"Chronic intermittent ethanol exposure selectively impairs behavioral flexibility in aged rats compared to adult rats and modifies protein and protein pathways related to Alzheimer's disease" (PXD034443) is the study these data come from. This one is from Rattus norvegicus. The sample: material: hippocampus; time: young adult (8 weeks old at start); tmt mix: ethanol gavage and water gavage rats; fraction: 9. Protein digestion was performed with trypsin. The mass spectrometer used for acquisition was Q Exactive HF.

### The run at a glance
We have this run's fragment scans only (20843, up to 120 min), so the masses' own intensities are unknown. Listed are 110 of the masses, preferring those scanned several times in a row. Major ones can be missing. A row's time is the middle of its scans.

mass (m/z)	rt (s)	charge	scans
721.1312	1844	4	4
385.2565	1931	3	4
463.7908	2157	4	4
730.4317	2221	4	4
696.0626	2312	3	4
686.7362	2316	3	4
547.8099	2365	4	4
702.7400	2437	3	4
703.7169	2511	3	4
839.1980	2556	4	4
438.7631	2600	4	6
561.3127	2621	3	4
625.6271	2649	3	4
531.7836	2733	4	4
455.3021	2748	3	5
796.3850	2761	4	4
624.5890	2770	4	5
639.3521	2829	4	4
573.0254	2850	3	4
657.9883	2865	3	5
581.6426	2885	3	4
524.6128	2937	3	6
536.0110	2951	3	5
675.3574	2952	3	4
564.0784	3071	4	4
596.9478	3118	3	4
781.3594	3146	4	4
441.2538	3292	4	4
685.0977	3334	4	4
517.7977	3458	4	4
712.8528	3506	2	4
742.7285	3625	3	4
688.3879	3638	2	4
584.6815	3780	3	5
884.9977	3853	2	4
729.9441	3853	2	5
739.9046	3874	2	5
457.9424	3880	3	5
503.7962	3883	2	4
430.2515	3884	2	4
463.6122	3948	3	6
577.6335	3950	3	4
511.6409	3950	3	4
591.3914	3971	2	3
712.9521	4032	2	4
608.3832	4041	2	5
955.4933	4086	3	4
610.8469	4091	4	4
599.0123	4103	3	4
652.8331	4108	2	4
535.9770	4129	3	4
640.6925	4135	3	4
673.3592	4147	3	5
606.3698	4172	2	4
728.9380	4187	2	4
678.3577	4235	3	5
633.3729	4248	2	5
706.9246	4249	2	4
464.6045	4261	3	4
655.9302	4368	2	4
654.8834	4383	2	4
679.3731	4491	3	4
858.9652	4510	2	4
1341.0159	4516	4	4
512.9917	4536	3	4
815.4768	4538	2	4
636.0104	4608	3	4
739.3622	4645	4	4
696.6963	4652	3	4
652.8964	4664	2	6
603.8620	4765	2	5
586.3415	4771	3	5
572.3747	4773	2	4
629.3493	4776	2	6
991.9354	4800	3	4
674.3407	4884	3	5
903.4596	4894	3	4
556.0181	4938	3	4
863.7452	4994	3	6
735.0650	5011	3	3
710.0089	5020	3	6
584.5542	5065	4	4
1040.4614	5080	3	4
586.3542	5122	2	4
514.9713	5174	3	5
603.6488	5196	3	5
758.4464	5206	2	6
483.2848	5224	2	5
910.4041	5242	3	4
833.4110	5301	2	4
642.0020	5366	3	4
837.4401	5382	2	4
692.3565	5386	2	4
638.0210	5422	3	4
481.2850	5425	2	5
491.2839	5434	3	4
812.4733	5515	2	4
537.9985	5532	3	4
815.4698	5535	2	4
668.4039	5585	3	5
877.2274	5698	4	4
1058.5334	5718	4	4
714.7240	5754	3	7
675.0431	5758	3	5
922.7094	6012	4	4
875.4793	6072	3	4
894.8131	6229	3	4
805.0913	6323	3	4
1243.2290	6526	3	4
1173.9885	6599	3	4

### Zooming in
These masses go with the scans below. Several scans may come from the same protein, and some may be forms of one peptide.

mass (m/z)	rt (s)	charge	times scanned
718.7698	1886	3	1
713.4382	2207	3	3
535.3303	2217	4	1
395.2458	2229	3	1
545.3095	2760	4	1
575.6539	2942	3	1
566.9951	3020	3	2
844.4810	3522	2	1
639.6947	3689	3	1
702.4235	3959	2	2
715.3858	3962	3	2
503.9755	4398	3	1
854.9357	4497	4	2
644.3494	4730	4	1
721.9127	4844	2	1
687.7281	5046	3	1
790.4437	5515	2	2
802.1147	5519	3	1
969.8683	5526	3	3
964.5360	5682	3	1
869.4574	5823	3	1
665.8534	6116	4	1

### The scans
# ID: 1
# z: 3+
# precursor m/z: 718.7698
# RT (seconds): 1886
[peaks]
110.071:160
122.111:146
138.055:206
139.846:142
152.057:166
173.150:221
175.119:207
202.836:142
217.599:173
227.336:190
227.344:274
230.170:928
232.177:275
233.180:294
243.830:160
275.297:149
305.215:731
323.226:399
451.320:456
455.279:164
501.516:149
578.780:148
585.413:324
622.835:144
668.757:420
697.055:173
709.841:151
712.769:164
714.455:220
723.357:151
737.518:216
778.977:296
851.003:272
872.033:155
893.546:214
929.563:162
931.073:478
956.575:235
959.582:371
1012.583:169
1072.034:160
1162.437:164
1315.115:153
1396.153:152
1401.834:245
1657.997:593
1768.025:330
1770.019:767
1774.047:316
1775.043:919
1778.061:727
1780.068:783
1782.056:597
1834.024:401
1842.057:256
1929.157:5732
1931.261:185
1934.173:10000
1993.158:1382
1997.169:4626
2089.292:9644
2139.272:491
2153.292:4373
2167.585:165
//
What each peak is:
mz,ion
305.22,cleaved tag
451.32,y1
585.41,b2^2+
712.77,parent-H2O^3+
714.46,b4^2+
737.52,b1
778.98,b5^2+
Rank 1: [TMTpro]-K[TMTpro]K[TMTpro]EEEM[Oxidation]K[TMTpro] [probable]

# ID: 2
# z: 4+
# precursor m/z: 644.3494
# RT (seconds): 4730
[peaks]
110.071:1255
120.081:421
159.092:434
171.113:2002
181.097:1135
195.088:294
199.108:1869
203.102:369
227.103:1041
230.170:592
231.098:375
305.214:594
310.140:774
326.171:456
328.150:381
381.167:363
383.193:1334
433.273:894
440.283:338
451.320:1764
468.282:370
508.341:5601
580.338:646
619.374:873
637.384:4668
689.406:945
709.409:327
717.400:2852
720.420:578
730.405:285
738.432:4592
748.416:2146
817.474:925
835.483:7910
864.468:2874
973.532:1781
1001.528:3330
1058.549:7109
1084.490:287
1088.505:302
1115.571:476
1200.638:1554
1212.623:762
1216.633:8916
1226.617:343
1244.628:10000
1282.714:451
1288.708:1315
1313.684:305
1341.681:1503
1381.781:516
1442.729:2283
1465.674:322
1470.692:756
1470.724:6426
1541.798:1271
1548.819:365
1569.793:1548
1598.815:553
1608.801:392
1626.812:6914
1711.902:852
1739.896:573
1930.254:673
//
What each peak is:
mz,ion
110.07,Imm-H
120.08,Imm-F
159.09,Imm-W
171.11,int GI
181.10,int PT-H2O
195.09,int HG
199.11,int PT
203.10,int TE-CO
227.10,int PE
231.10,int TE
305.21,cleaved tag
310.14,int PTE-H2O
326.17,int PEV
328.15,int PTE
381.17,int HGW
383.19,int PEVG
433.27,b1
451.32,y1
508.34,y2
580.34,b2
619.37,y3-H2O
637.38,y3
689.41,a3
717.40,b3
720.42,y4-H2O
738.43,y4
817.47,y5-H2O
835.48,y5
864.47,b4
973.53,a5
1001.53,b5
1058.55,b6
1216.63,a7
1226.62,b7-H2O
1244.63,b7
1313.68,a8
1341.68,b8
1442.73,a9
1470.72,b9
1541.80,a10
1569.79,b10
1598.82,a11
1608.80,b11-H2O
1626.81,b11
1711.90,a12
1739.90,b12
Rank 1: [TMTpro]-QFHFHGWPEVGIPTEGK[TMTpro] [secure]

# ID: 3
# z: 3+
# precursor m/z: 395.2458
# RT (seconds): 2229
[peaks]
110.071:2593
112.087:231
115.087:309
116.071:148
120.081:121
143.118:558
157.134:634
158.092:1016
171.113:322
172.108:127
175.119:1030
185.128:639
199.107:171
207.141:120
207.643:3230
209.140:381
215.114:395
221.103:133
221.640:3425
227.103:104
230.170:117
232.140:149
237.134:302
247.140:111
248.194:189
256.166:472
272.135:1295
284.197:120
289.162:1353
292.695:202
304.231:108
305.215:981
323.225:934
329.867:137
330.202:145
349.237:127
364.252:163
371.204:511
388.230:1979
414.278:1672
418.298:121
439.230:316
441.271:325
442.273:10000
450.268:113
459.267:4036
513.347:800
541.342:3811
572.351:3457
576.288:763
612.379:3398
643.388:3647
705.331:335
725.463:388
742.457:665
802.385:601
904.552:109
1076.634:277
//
What each peak is:
mz,ion
110.07,Imm-H
112.09,Imm-R-NH3
143.12,int VA-CO
157.13,int AL-CO
158.09,y1-NH3
171.11,int VA
175.12,y1
185.13,int AL
215.11,y2-NH3
221.64,b1^2+
232.14,y2
256.17,int ALA
272.14,y3-NH3
284.20,int VAL
289.16,y3
305.22,cleaved tag
371.20,y4-NH3
388.23,y4
414.28,a1
442.27,b1
459.27,y5
513.35,a2
541.34,b2
572.35,y6
612.38,b3
643.39,y7
725.46,b4
742.46,y8
Rank 1: [TMTpro]-HVALAVGGR [secure]

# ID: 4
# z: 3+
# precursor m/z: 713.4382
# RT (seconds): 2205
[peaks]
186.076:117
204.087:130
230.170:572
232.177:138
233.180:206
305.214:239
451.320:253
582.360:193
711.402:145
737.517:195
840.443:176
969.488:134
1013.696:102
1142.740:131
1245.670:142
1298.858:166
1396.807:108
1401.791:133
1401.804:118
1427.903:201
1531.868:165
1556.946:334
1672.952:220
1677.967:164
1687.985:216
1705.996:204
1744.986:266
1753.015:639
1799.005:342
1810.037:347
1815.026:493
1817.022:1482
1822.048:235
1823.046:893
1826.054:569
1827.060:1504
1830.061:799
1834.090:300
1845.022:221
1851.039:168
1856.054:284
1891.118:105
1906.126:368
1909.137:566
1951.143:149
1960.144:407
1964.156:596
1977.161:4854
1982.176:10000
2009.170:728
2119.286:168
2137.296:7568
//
What each peak is:
mz,ion
305.21,cleaved tag
451.32,y1
582.36,y2
711.40,y3
737.52,b1
840.44,y4
969.49,y5
1298.86,b3
1401.79,y6
1427.90,b4
1556.95,b5
1687.99,b6
Rank 1: [TMTpro]-K[TMTpro]K[TMTpro]EEEMK[TMTpro] [probable]

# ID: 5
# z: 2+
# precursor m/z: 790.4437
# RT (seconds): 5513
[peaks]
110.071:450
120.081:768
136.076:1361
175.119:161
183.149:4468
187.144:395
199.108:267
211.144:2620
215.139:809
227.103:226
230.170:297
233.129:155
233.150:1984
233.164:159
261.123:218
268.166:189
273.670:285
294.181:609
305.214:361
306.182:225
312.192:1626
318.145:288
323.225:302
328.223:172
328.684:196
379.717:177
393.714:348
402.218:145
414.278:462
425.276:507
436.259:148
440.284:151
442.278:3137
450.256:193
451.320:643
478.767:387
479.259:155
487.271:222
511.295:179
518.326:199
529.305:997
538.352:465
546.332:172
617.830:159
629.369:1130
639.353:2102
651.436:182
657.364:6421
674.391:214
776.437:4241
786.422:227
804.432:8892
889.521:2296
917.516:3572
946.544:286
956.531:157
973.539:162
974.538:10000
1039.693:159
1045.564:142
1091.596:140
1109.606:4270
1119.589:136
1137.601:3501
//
What each peak is:
mz,ion
110.07,Imm-H
120.08,Imm-F
136.08,Imm-Y
183.15,int PI-CO
211.14,int PI
215.14,y2-H2O
233.13,int YP-CO
233.15,y2
261.12,int YP
294.18,int PIT-H2O
305.21,cleaved tag
312.19,int PIT
318.15,int GYP
328.22,y3-H2O
414.28,a1
425.28,y4-H2O
442.28,b1
450.26,b5-H2O^2+
478.77,b6-H2O^2+
479.26,b6-NH3^2+
511.30,b2-H2O
529.31,b2
617.83,b8^2+
629.37,a3
639.35,b3-H2O
657.36,b3
776.44,a4
786.42,b4-H2O
804.43,b4
889.52,a5
917.52,b5
946.54,a6
956.53,b6-H2O
974.54,b6
1109.61,a7
1119.59,b7-H2O
1137.60,b7
Rank 1: [TMTpro]-HSQFIGYPITL [secure]

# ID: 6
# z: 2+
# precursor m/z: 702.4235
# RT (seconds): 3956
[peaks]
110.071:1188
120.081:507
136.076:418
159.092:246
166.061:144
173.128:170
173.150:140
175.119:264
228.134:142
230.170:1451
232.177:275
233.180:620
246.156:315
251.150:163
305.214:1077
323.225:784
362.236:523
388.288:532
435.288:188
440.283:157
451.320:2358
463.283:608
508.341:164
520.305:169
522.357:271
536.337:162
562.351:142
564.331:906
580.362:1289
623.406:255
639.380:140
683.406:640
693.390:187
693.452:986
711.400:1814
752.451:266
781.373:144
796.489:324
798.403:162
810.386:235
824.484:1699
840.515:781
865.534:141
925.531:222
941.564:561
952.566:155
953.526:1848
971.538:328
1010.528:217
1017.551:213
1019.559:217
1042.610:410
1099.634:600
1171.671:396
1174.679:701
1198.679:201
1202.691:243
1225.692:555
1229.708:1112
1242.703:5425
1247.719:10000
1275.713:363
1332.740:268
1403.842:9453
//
What each peak is:
mz,ion
120.08,Imm-F
305.21,cleaved tag
362.24,b1
435.29,a2
451.32,y1
463.28,b2
536.34,a3
562.35,y2-H2O
564.33,b3
580.36,y2
683.41,a4
693.39,b4-H2O
693.45,y3
711.40,b4
796.49,a5
824.48,b5
840.52,y4
925.53,a6
941.56,y5
953.53,b6
1042.61,y6
1403.84,parent
Rank 1: [TMTpro]-GTTFLEK[TMTpro] [secure]

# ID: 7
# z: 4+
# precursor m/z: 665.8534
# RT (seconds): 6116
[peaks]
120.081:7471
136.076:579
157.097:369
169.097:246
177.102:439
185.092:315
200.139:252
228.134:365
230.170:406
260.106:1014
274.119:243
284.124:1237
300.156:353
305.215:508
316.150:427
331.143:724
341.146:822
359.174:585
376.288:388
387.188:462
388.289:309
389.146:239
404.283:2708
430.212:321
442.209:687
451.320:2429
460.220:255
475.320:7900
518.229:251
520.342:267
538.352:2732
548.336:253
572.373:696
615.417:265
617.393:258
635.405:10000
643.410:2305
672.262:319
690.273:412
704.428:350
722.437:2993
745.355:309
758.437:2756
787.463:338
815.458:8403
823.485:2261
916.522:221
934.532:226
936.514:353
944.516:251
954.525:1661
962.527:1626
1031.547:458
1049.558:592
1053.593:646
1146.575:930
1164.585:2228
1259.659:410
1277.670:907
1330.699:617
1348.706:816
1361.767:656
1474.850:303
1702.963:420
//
What each peak is:
mz,ion
120.08,Imm-F
157.10,int SP-CO
169.10,int AP
185.09,int SP
200.14,int QV-CO
228.13,int QV
260.11,int MQ
284.12,int PAD
300.16,int DLA
305.22,cleaved tag
316.15,int SDL
331.14,int AMQ
341.15,int PADG
359.17,int MQV
376.29,a1
387.19,int SDLA
404.28,b1
430.21,int AMQV
451.32,y1
460.22,int QVMT
475.32,b2
520.34,y2-H2O
538.35,y2
572.37,b3
615.42,a4
617.39,y3-H2O
635.41,y3
643.41,b4
704.43,y4-H2O
722.44,y4
758.44,b5
787.46,a6
815.46,b6
823.49,y5
934.53,a7
936.51,y6-H2O
944.52,b7-H2O
954.53,y6
962.53,b7
1031.55,b8-H2O
1049.56,b8
1053.59,y7
1146.58,b9-H2O
1164.59,b9
1259.66,b10-H2O
1277.67,b10
1330.70,b11-H2O
1348.71,b11
Rank 1: [TMTpro]-VAPADGFSDLAMQVMTSPSK[TMTpro] [secure]

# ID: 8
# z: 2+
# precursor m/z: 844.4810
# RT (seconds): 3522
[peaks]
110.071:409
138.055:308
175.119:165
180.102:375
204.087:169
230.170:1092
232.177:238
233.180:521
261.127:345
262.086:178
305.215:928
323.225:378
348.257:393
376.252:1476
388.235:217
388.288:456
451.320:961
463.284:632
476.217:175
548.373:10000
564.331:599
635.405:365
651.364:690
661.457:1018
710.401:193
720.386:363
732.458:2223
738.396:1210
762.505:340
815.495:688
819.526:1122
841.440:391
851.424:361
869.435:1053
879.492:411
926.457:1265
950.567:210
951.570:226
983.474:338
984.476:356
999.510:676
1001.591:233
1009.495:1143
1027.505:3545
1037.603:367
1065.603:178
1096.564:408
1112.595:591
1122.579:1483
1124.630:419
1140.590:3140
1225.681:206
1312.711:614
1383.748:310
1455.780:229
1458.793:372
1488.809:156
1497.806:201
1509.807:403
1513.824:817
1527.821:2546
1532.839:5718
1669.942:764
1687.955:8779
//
What each peak is:
mz,ion
305.22,cleaved tag
348.26,a1
376.25,b1
451.32,y1
463.28,b2
548.37,y2
564.33,b3
651.36,b4
661.46,y3
710.40,a5
720.39,b5-H2O
738.40,b5
762.51,y4
819.53,y5
841.44,a6
851.42,b6-H2O
869.44,b6
926.46,b7
950.57,y6
951.57,y6 isotope
999.51,a8
1009.50,b8-H2O
1027.51,b8
1037.60,y7
1112.60,a9
1122.58,b9-H2O
1124.63,y8
1140.59,b9
1225.68,y9
1312.71,y10
1687.96,parent
Rank 1: [TMTpro]-ASTSSMGTLPK[TMTpro] [secure]

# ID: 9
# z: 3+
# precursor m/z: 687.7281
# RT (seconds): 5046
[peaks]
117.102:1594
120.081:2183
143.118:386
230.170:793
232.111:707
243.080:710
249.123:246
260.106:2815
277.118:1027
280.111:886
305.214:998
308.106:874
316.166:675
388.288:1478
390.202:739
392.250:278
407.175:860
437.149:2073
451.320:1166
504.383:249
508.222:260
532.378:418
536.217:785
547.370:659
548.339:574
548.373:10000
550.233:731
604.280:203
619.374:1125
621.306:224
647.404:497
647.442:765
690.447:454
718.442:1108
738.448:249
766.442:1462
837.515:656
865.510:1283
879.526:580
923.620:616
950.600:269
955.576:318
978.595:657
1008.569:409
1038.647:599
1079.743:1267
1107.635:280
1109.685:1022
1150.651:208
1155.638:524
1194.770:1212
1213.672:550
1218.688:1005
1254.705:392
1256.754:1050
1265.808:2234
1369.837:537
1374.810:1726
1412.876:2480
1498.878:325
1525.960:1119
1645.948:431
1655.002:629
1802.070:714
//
What each peak is:
mz,ion
120.08,Imm-F
232.11,a2
249.12,int FE-CO
260.11,b2
277.12,int FE
280.11,int C[Carbamidomethyl]F-CO
305.21,cleaved tag
308.11,int C[Carbamidomethyl]F
390.20,int FEL
407.18,b3
437.15,int C[Carbamidomethyl]FE
451.32,y1
504.38,int K[TMTpro]V-CO
508.22,a4
532.38,int K[TMTpro]V
536.22,b4
548.34,int DK[TMTpro]
548.37,y2
550.23,int C[Carbamidomethyl]FEL
619.37,int ADK[TMTpro]
647.40,int DK[TMTpro]V
647.44,y3
718.44,int ADK[TMTpro]V
766.44,int FADK[TMTpro]
1079.74,y4
1194.77,y5
1265.81,y6
1412.88,y7
1525.96,y8
1655.00,y9
1802.07,y10
Rank 1: VC[Carbamidomethyl]FELFADK[TMTpro]VPK[TMTpro] [secure]

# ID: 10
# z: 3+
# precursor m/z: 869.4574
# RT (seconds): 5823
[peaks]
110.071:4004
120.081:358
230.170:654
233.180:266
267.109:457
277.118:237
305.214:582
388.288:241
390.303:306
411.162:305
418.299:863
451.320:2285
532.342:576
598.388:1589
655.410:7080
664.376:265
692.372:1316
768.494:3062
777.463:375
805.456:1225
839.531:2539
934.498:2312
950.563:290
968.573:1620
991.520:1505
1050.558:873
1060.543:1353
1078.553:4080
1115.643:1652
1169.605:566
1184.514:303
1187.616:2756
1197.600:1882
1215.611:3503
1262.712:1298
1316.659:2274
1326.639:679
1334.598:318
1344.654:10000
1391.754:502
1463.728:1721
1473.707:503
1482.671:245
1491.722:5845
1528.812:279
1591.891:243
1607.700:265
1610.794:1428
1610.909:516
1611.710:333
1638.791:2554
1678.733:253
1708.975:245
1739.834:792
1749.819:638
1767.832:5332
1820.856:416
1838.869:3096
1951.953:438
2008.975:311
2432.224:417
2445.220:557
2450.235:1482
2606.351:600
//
What each peak is:
mz,ion
110.07,Imm-H
120.08,Imm-F
267.11,int HE
277.12,int EF
305.21,cleaved tag
390.30,a1
411.16,int EGSH
418.30,b1
451.32,y1
532.34,b2
598.39,y2
655.41,y3
664.38,a3
692.37,b3
768.49,y4
777.46,a4
805.46,b4
839.53,y5
934.50,b5
950.56,y6-H2O
968.57,y6
991.52,b6
1050.56,a7
1060.54,b7-H2O
1078.55,b7
1115.64,y7
1187.62,a8
1197.60,b8-H2O
1215.61,b8
1262.71,y8
1316.66,a9
1326.64,b9-H2O
1344.65,b9
1391.75,y9
1463.73,a10
1473.71,b10-H2O
1491.72,b10
1528.81,y10
1610.79,a11
1638.79,b11
1739.83,a12
1749.82,b12-H2O
1767.83,b12
1820.86,b13-H2O
1838.87,b13
1951.95,b14
2008.98,b15
2606.35,parent
Rank 1: [TMTpro]-INC[Carbamidomethyl]LEGSHEFFEAIGFK[TMTpro] [secure]

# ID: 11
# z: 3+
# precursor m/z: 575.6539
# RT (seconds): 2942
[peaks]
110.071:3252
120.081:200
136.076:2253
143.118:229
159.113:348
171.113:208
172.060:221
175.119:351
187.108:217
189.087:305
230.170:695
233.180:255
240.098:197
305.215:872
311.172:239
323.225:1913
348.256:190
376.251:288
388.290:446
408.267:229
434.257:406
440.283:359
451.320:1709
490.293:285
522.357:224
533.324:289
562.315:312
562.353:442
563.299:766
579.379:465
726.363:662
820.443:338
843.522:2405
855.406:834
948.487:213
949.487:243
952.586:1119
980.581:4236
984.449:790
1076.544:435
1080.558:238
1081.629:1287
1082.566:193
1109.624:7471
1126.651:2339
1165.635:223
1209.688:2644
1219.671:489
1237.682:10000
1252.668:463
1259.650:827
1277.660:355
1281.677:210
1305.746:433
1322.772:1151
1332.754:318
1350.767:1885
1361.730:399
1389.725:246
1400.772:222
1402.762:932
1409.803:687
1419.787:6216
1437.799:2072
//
What each peak is: nothing assigned
Rank 1: unknown

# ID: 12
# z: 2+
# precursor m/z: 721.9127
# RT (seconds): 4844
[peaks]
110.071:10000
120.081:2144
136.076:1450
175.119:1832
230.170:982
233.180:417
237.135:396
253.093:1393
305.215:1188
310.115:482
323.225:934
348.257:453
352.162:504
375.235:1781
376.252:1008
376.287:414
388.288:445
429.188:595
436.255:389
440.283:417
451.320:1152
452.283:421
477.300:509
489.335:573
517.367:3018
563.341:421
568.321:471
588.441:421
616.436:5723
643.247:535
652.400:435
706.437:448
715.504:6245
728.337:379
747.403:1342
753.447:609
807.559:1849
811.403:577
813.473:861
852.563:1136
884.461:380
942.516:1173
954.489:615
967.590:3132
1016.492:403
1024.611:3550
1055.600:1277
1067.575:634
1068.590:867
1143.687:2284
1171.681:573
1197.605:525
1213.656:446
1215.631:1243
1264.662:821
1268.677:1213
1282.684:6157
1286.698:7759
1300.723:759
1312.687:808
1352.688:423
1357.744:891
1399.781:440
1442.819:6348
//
What each peak is:
mz,ion
136.08,Imm-Y
175.12,y1
305.22,cleaved tag
348.26,a1
375.24,y3
376.25,b1
489.34,b2
652.40,b3
753.45,b4
954.49,y8
1067.58,y9
1068.59,b7
1442.82,parent
Rank 1: [TMTpro]-AIYTLSDLSR [probable]

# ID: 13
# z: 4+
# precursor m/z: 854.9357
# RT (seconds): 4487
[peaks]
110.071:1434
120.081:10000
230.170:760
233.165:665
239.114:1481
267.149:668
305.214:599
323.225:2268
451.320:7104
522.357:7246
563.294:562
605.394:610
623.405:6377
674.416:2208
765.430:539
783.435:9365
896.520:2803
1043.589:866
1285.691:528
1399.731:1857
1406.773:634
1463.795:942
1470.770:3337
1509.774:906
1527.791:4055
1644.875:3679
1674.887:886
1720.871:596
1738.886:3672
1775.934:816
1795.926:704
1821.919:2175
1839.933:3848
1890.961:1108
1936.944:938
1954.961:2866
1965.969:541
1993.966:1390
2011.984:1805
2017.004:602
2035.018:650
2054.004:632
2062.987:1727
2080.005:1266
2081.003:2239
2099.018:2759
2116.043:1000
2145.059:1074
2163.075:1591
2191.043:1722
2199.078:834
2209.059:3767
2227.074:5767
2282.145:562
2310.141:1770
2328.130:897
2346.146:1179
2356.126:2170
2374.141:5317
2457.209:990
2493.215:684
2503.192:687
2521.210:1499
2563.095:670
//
What each peak is:
mz,ion
110.07,Imm-H
120.08,Imm-F
305.21,cleaved tag
451.32,y1
522.36,y2
605.39,y3-H2O
623.41,y3
765.43,y4-H2O
783.44,y4
896.52,y5
1043.59,y6
1285.69,b10
1399.73,b11
1470.77,b12
1509.77,b13-H2O
1527.79,b13
1720.87,b15-H2O
1738.89,b15
1821.92,b16-H2O
1839.93,b16
1936.94,b17-H2O
1954.96,b17
1993.97,b18-H2O
2011.98,b18
2081.00,b19-H2O
2099.02,b19
2199.08,a20
2209.06,b20-H2O
2227.07,b20
2346.15,a21
2356.13,b21-H2O
2374.14,b21
2493.22,a22
2503.19,b22-H2O
2521.21,b22
Rank 1: [TMTpro]-HTGP[Oxidation]GILSMANAGPNTN[Deamidated]GSQFFIC[Carbamidomethyl]TAK[TMTpro] [uncertain]; or [TMTpro]-HTGPGILSM[Oxidation]ANAGPNTN[Deamidated]GSQFFIC[Carbamidomethyl]TAK[TMTpro] [uncertain]
Positional isomers that this scan does not fully resolve.

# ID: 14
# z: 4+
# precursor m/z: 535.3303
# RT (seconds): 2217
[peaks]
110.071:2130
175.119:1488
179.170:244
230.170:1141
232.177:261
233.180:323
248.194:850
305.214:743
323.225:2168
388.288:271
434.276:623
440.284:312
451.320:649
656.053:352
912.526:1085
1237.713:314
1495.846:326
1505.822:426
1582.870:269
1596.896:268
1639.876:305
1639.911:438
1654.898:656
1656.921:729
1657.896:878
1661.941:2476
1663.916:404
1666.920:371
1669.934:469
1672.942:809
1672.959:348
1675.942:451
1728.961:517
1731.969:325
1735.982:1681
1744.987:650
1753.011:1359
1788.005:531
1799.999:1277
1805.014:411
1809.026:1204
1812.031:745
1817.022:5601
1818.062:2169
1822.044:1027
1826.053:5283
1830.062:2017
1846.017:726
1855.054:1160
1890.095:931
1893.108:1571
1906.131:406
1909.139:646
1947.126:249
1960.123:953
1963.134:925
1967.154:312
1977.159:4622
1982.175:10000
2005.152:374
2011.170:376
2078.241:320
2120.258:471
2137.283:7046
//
What each peak is:
mz,ion
305.21,cleaved tag
451.32,y1
Rank 1: [TMTpro]-K[TMTpro]K[TMTpro]EEEMK[TMTpro] [uncertain]

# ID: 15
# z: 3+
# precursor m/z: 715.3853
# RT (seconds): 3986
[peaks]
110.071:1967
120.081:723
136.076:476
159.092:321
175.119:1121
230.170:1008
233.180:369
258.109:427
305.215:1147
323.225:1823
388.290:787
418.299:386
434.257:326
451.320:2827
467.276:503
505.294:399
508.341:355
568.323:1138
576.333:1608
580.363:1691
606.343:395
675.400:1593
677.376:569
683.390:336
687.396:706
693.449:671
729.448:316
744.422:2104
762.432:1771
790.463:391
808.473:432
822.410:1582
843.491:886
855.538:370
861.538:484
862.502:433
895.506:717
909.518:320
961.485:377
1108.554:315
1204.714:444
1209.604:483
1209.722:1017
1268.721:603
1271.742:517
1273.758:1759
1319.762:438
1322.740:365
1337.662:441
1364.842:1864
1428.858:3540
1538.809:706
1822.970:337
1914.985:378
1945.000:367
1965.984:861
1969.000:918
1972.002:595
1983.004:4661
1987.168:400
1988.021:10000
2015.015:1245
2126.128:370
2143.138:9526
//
What each peak is:
mz,ion
120.08,Imm-F
175.12,y1
305.22,cleaved tag
606.34,b3
677.38,b4
790.46,b5
822.41,y8
961.49,y9-NH3
1108.55,y10-NH3
1209.60,y11-NH3
1322.74,b9
1337.66,y12-NH3
1538.81,y14
1822.97,b15
Rank 1: [TMTpro]-ATEALQTFRPAASSSFR [probable]

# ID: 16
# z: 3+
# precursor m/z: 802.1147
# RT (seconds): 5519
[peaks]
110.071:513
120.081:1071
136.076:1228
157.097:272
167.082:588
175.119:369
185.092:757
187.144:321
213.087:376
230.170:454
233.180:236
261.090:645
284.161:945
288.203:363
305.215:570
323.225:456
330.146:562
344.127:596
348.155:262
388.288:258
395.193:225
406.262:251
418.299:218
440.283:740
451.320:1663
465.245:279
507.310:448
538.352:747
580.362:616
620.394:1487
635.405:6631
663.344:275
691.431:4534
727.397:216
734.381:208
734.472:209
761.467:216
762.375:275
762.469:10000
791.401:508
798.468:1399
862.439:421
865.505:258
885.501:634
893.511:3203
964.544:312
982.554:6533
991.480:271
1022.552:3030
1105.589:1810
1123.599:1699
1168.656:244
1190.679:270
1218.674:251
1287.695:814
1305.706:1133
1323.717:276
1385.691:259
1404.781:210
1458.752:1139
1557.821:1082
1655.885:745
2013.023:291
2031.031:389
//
What each peak is:
mz,ion
136.08,Imm-Y
157.10,int PS-CO
167.08,int PS-H2O
185.09,int PS
261.09,int ME
284.16,int SVP
305.22,cleaved tag
330.15,int PSY-H2O
348.16,int PSY
406.26,b1
451.32,y1
507.31,b2
538.35,y2
620.39,b3
635.41,y3
691.43,b4
734.47,a5
762.47,b5
798.47,y4
885.50,y5
893.51,b6
964.54,y6-H2O
982.55,y6
1022.55,b7
1105.59,b8-H2O
1123.60,b8
1168.66,y8
1218.67,b9-H2O
1305.71,b10-H2O
1323.72,b10
1404.78,b11-H2O
Rank 1: [TMTpro]-TTIAAMETISVPSYPSK[TMTpro] [secure]

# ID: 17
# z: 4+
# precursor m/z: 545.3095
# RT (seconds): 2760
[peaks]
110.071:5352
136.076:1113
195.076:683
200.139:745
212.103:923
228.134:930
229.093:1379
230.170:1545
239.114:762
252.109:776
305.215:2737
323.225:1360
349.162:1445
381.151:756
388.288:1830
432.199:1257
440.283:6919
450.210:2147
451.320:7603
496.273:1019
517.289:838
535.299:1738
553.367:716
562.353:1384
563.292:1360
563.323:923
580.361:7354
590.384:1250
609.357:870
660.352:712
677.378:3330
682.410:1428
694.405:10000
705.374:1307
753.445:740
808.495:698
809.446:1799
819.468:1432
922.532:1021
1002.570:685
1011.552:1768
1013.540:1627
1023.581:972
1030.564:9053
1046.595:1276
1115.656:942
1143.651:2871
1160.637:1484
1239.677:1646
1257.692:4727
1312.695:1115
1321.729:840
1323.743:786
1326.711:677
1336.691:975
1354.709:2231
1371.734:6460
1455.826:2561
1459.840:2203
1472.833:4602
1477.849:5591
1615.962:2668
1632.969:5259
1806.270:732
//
What each peak is: nothing assigned
Rank 1: none found

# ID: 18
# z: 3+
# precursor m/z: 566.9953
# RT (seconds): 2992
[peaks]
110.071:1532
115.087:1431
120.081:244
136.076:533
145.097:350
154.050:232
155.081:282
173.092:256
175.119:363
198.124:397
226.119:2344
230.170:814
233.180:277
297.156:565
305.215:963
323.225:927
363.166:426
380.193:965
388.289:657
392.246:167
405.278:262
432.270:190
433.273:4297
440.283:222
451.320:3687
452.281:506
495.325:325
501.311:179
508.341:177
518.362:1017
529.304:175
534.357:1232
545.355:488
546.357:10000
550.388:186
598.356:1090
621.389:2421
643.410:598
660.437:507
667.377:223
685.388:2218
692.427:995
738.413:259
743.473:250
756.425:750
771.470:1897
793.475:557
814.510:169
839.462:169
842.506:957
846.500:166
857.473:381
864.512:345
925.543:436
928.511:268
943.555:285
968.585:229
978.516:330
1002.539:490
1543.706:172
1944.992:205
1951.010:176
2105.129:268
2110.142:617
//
What each peak is:
mz,ion
145.10,int AT-CO
155.08,int AT-H2O
173.09,int AT
198.12,int PQ-CO
226.12,int PQ
297.16,int PQA
305.22,cleaved tag
405.28,a1
433.27,b1
451.32,y1
518.36,a2
534.36,y2-CH4SO
546.36,b2
598.36,y2
621.39,y3-CH4SO
643.41,b3
667.38,y3-H2O
685.39,y3
692.43,y4-CH4SO
738.41,y4-H2O
743.47,a4
756.43,y4
771.47,b4
793.48,y5-CH4SO
814.51,a5
839.46,y5-H2O
842.51,b5
857.47,y5
864.51,y6-CH4SO
925.54,b6-H2O
928.51,y6
943.56,b6
Rank 1: [TMTpro]-QIPQATASM[Oxidation]K[TMTpro] [secure]

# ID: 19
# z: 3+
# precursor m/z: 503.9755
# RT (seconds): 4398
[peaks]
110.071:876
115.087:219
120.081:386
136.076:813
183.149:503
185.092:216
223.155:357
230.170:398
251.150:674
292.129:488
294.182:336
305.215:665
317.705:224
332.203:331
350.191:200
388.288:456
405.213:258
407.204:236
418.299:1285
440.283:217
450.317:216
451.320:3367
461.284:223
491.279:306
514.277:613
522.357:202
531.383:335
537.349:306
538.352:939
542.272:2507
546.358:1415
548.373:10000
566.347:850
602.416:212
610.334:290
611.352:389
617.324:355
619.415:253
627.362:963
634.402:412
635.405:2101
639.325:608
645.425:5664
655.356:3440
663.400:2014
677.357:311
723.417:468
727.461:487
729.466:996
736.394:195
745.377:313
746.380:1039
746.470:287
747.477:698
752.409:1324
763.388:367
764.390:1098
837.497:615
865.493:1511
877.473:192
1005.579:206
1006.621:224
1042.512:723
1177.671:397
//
What each peak is:
mz,ion
305.22,cleaved tag
332.20,y3^2+
418.30,b1
451.32,y1
548.37,y2
645.43,b3
663.40,y3
746.47,b4
865.49,y5
Rank 1: [TMTpro]-LNLTTDPK[TMTpro] [secure]

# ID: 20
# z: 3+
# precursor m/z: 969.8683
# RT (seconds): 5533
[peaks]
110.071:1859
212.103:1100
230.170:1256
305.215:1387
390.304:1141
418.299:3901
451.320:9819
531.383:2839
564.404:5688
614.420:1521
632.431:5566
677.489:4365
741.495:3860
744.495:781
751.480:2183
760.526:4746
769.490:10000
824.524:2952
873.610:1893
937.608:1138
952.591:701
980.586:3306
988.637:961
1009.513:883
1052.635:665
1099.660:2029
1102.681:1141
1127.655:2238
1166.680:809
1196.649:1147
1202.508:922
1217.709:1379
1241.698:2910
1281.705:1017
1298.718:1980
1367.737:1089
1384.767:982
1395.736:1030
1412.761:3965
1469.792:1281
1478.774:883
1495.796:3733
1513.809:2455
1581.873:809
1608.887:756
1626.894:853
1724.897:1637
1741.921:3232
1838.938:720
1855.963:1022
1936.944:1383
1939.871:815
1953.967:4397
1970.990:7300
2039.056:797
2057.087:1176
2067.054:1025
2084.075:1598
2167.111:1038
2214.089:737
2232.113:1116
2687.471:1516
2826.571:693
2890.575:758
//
What each peak is:
mz,ion
110.07,Imm-H
212.10,int PN
305.22,cleaved tag
390.30,a1
418.30,b1
451.32,y1
531.38,b2
564.40,y2
614.42,b3-H2O
632.43,b3
677.49,y3
741.50,a4
751.48,b4-H2O
760.53,y4-CH4SO
769.49,b4
824.52,y4
873.61,y5-CH4SO
937.61,y5
952.59,a6
980.59,b6
988.64,y6-CH4SO
1052.64,y6
1099.66,a7
1102.68,y7-CH4SO
1127.66,b7
1166.68,y7
1217.71,y8-CH4SO
1241.70,b8
1281.71,y8
1298.72,b9
1384.77,a10
1395.74,b10-NH3
1412.76,b10
1495.80,b11-H2O
1513.81,b11
1608.89,b12-H2O
1626.89,b12
1724.90,b13-NH3
1741.92,b13
1838.94,b14-NH3
1855.96,b14
1953.97,b15-NH3
1970.99,b15
2067.05,b16-NH3
2084.08,b16
2167.11,b17-CH4SO
2214.09,b17-NH3
Rank 1: [TMTpro]-IITHPNFNGNTLDNDIM[Oxidation]LIK[TMTpro] [secure]

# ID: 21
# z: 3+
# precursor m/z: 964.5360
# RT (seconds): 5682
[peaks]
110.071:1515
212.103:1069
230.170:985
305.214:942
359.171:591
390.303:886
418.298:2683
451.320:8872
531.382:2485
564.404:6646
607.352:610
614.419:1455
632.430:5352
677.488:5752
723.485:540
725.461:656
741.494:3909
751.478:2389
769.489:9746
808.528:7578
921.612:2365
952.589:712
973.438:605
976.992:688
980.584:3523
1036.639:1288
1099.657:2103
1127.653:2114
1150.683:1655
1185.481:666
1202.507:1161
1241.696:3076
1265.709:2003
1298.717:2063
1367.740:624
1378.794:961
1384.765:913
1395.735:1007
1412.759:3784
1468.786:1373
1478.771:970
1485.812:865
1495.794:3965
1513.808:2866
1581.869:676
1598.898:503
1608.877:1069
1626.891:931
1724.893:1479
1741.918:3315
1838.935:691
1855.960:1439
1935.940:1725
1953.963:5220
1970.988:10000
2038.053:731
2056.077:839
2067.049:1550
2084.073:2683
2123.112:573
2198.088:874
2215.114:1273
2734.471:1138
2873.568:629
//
Relative to scan 20, this peptide measures about 16.00 Da lighter. The peaks in common include that scan's b12, b13, b14, b15, b16, y1, y2 and y3. Shifted by that mass: scan 20's y4 to 808.53, y5 to 921.61, y6 to 1036.64, y7 to 1150.68, y8 to 1265.71.
What each peak is:
mz,ion
110.07,Imm-H
212.10,int PN
305.21,cleaved tag
359.17,int PNF
390.30,a1
418.30,b1
451.32,y1
531.38,b2
564.40,y2
614.42,b3-H2O
632.43,b3
677.49,y3
741.49,a4
751.48,b4-H2O
769.49,b4
808.53,y4
921.61,y5
952.59,a6
976.99,b15-H2O^2+
980.58,b6
1036.64,y6
1099.66,a7
1127.65,b7
1150.68,y7
1241.70,b8
1265.71,y8
1298.72,b9
1378.79,y9
1384.77,a10
1395.74,b10-NH3
1412.76,b10
1485.81,a11
1495.79,b11-H2O
1513.81,b11
1598.90,a12
1608.88,b12-H2O
1626.89,b12
1724.89,b13-NH3
1741.92,b13
1838.94,b14-NH3
1855.96,b14
1953.96,b15-NH3
1970.99,b15
2056.08,a16
2067.05,b16-NH3
2084.07,b16
2123.11,y16
2198.09,b17-NH3
2215.11,b17
Rank 1: [TMTpro]-IITHPNFNGNTLDNDIMLIK[TMTpro] [secure]

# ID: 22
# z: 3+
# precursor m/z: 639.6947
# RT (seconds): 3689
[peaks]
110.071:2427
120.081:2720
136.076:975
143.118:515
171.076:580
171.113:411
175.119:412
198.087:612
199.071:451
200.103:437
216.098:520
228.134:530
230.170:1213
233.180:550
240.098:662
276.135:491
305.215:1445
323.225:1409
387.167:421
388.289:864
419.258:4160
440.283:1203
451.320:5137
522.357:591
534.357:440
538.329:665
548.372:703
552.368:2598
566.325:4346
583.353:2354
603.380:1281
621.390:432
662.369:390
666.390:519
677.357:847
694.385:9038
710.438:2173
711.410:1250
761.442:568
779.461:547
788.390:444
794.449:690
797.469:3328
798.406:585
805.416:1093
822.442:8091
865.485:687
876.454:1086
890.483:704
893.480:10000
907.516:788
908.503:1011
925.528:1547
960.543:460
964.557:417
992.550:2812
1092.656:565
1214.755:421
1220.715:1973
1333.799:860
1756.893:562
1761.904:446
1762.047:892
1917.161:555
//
What each peak is:
mz,ion
120.08,Imm-F
143.12,int AV-CO
171.11,int AV
198.09,int QS-H2O
200.10,int QA
216.10,int QS
228.13,int VQ
276.14,int FQ
305.22,cleaved tag
419.26,b1
451.32,y1
534.36,y2-H2O
538.33,a2
552.37,y2
566.33,b2
621.39,y3-H2O
666.39,a3
677.36,b3-NH3
694.39,b3
710.44,y4
779.46,y5-H2O
794.45,a4
797.47,y5
805.42,b4-NH3
822.44,b4
865.49,a5
876.45,b5-NH3
893.48,b5
907.52,y6-H2O
908.50,y6-NH3
925.53,y6
964.56,a6
992.55,b6
Rank 1: [TMTpro]-NFQQAVQSASTK[TMTpro] [secure]

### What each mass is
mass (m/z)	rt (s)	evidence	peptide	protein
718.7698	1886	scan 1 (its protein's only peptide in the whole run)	[TMTpro]-K[TMTpro]K[TMTpro]EEEM[Oxidation]K[TMTpro]	Hook3 (rests on one peptide)
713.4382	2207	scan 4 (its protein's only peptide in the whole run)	[TMTpro]-K[TMTpro]K[TMTpro]EEEMK[TMTpro]	Hook3 (rests on one peptide)
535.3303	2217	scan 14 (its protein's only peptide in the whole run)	[TMTpro]-K[TMTpro]K[TMTpro]EEEMK[TMTpro] (uncertain)	Hook3, if the peptide is right (rests on one peptide)
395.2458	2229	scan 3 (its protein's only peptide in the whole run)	[TMTpro]-HVALAVGGR	Nudcd2 (rests on one peptide)
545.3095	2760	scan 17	unlabelled	-
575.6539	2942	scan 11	unlabelled	-
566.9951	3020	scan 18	[TMTpro]-QIPQATASM[Oxidation]K[TMTpro]	Phgdh
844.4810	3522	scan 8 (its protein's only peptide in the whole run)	[TMTpro]-ASTSSMGTLPK[TMTpro]	Hmgcl (rests on one peptide)
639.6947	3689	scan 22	[TMTpro]-NFQQAVQSASTK[TMTpro]	Tp53bp2
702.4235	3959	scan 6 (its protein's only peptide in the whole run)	[TMTpro]-GTTFLEK[TMTpro]	Tor1aip1 (rests on one peptide)
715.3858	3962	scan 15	[TMTpro]-ATEALQTFRPAASSSFR	Trim46
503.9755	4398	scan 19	[TMTpro]-LNLTTDPK[TMTpro]	Glg1
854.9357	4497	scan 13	[TMTpro]-HTGP[Oxidation]GILSMANAGPNTN[Deamidated]GSQFFIC[Carbamidomethyl]TAK[TMTpro] (site uncertain)	Ppia
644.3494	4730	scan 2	[TMTpro]-QFHFHGWPEVGIPTEGK[TMTpro]	Ptpre
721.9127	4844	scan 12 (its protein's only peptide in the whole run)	[TMTpro]-AIYTLSDLSR	Gtf3c3 (rests on one peptide)
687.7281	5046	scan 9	VC[Carbamidomethyl]FELFADK[TMTpro]VPK[TMTpro]	Ppia
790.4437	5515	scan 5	[TMTpro]-HSQFIGYPITL	Hsp90aa1 (or a close relative)
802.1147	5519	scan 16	[TMTpro]-TTIAAMETISVPSYPSK[TMTpro]	Tp53bp2
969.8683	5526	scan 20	[TMTpro]-IITHPNFNGNTLDNDIM[Oxidation]LIK[TMTpro]	Trypsin (P00761) of Sus scrofa, a contaminant
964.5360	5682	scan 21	[TMTpro]-IITHPNFNGNTLDNDIMLIK[TMTpro]	Trypsin (P00761) of Sus scrofa, a contaminant
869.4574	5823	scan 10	[TMTpro]-INC[Carbamidomethyl]LEGSHEFFEAIGFK[TMTpro]	Ubxn6
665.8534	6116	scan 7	[TMTpro]-VAPADGFSDLAMQVMTSPSK[TMTpro]	Glg1

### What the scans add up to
- Scans 7 and 19: 2 peptides of Golgi apparatus protein 1 (Glg1, Q62638). These scans cover residues 156-163 and 1117-1136 of its 1171 residues.
- Scans 9 and 13: 2 peptides of Peptidyl-prolyl cis-trans isomerase A (Ppia, P10111). These scans cover residues 20-31 and 92-118 of its 164 residues.
- Scans 16 and 22: 2 peptides of Tumor protein p53 binding protein, 2 (Tp53bp2, A0A8I6AMB5). These scans cover residues 624-635 and 759-775 of its 1146 residues.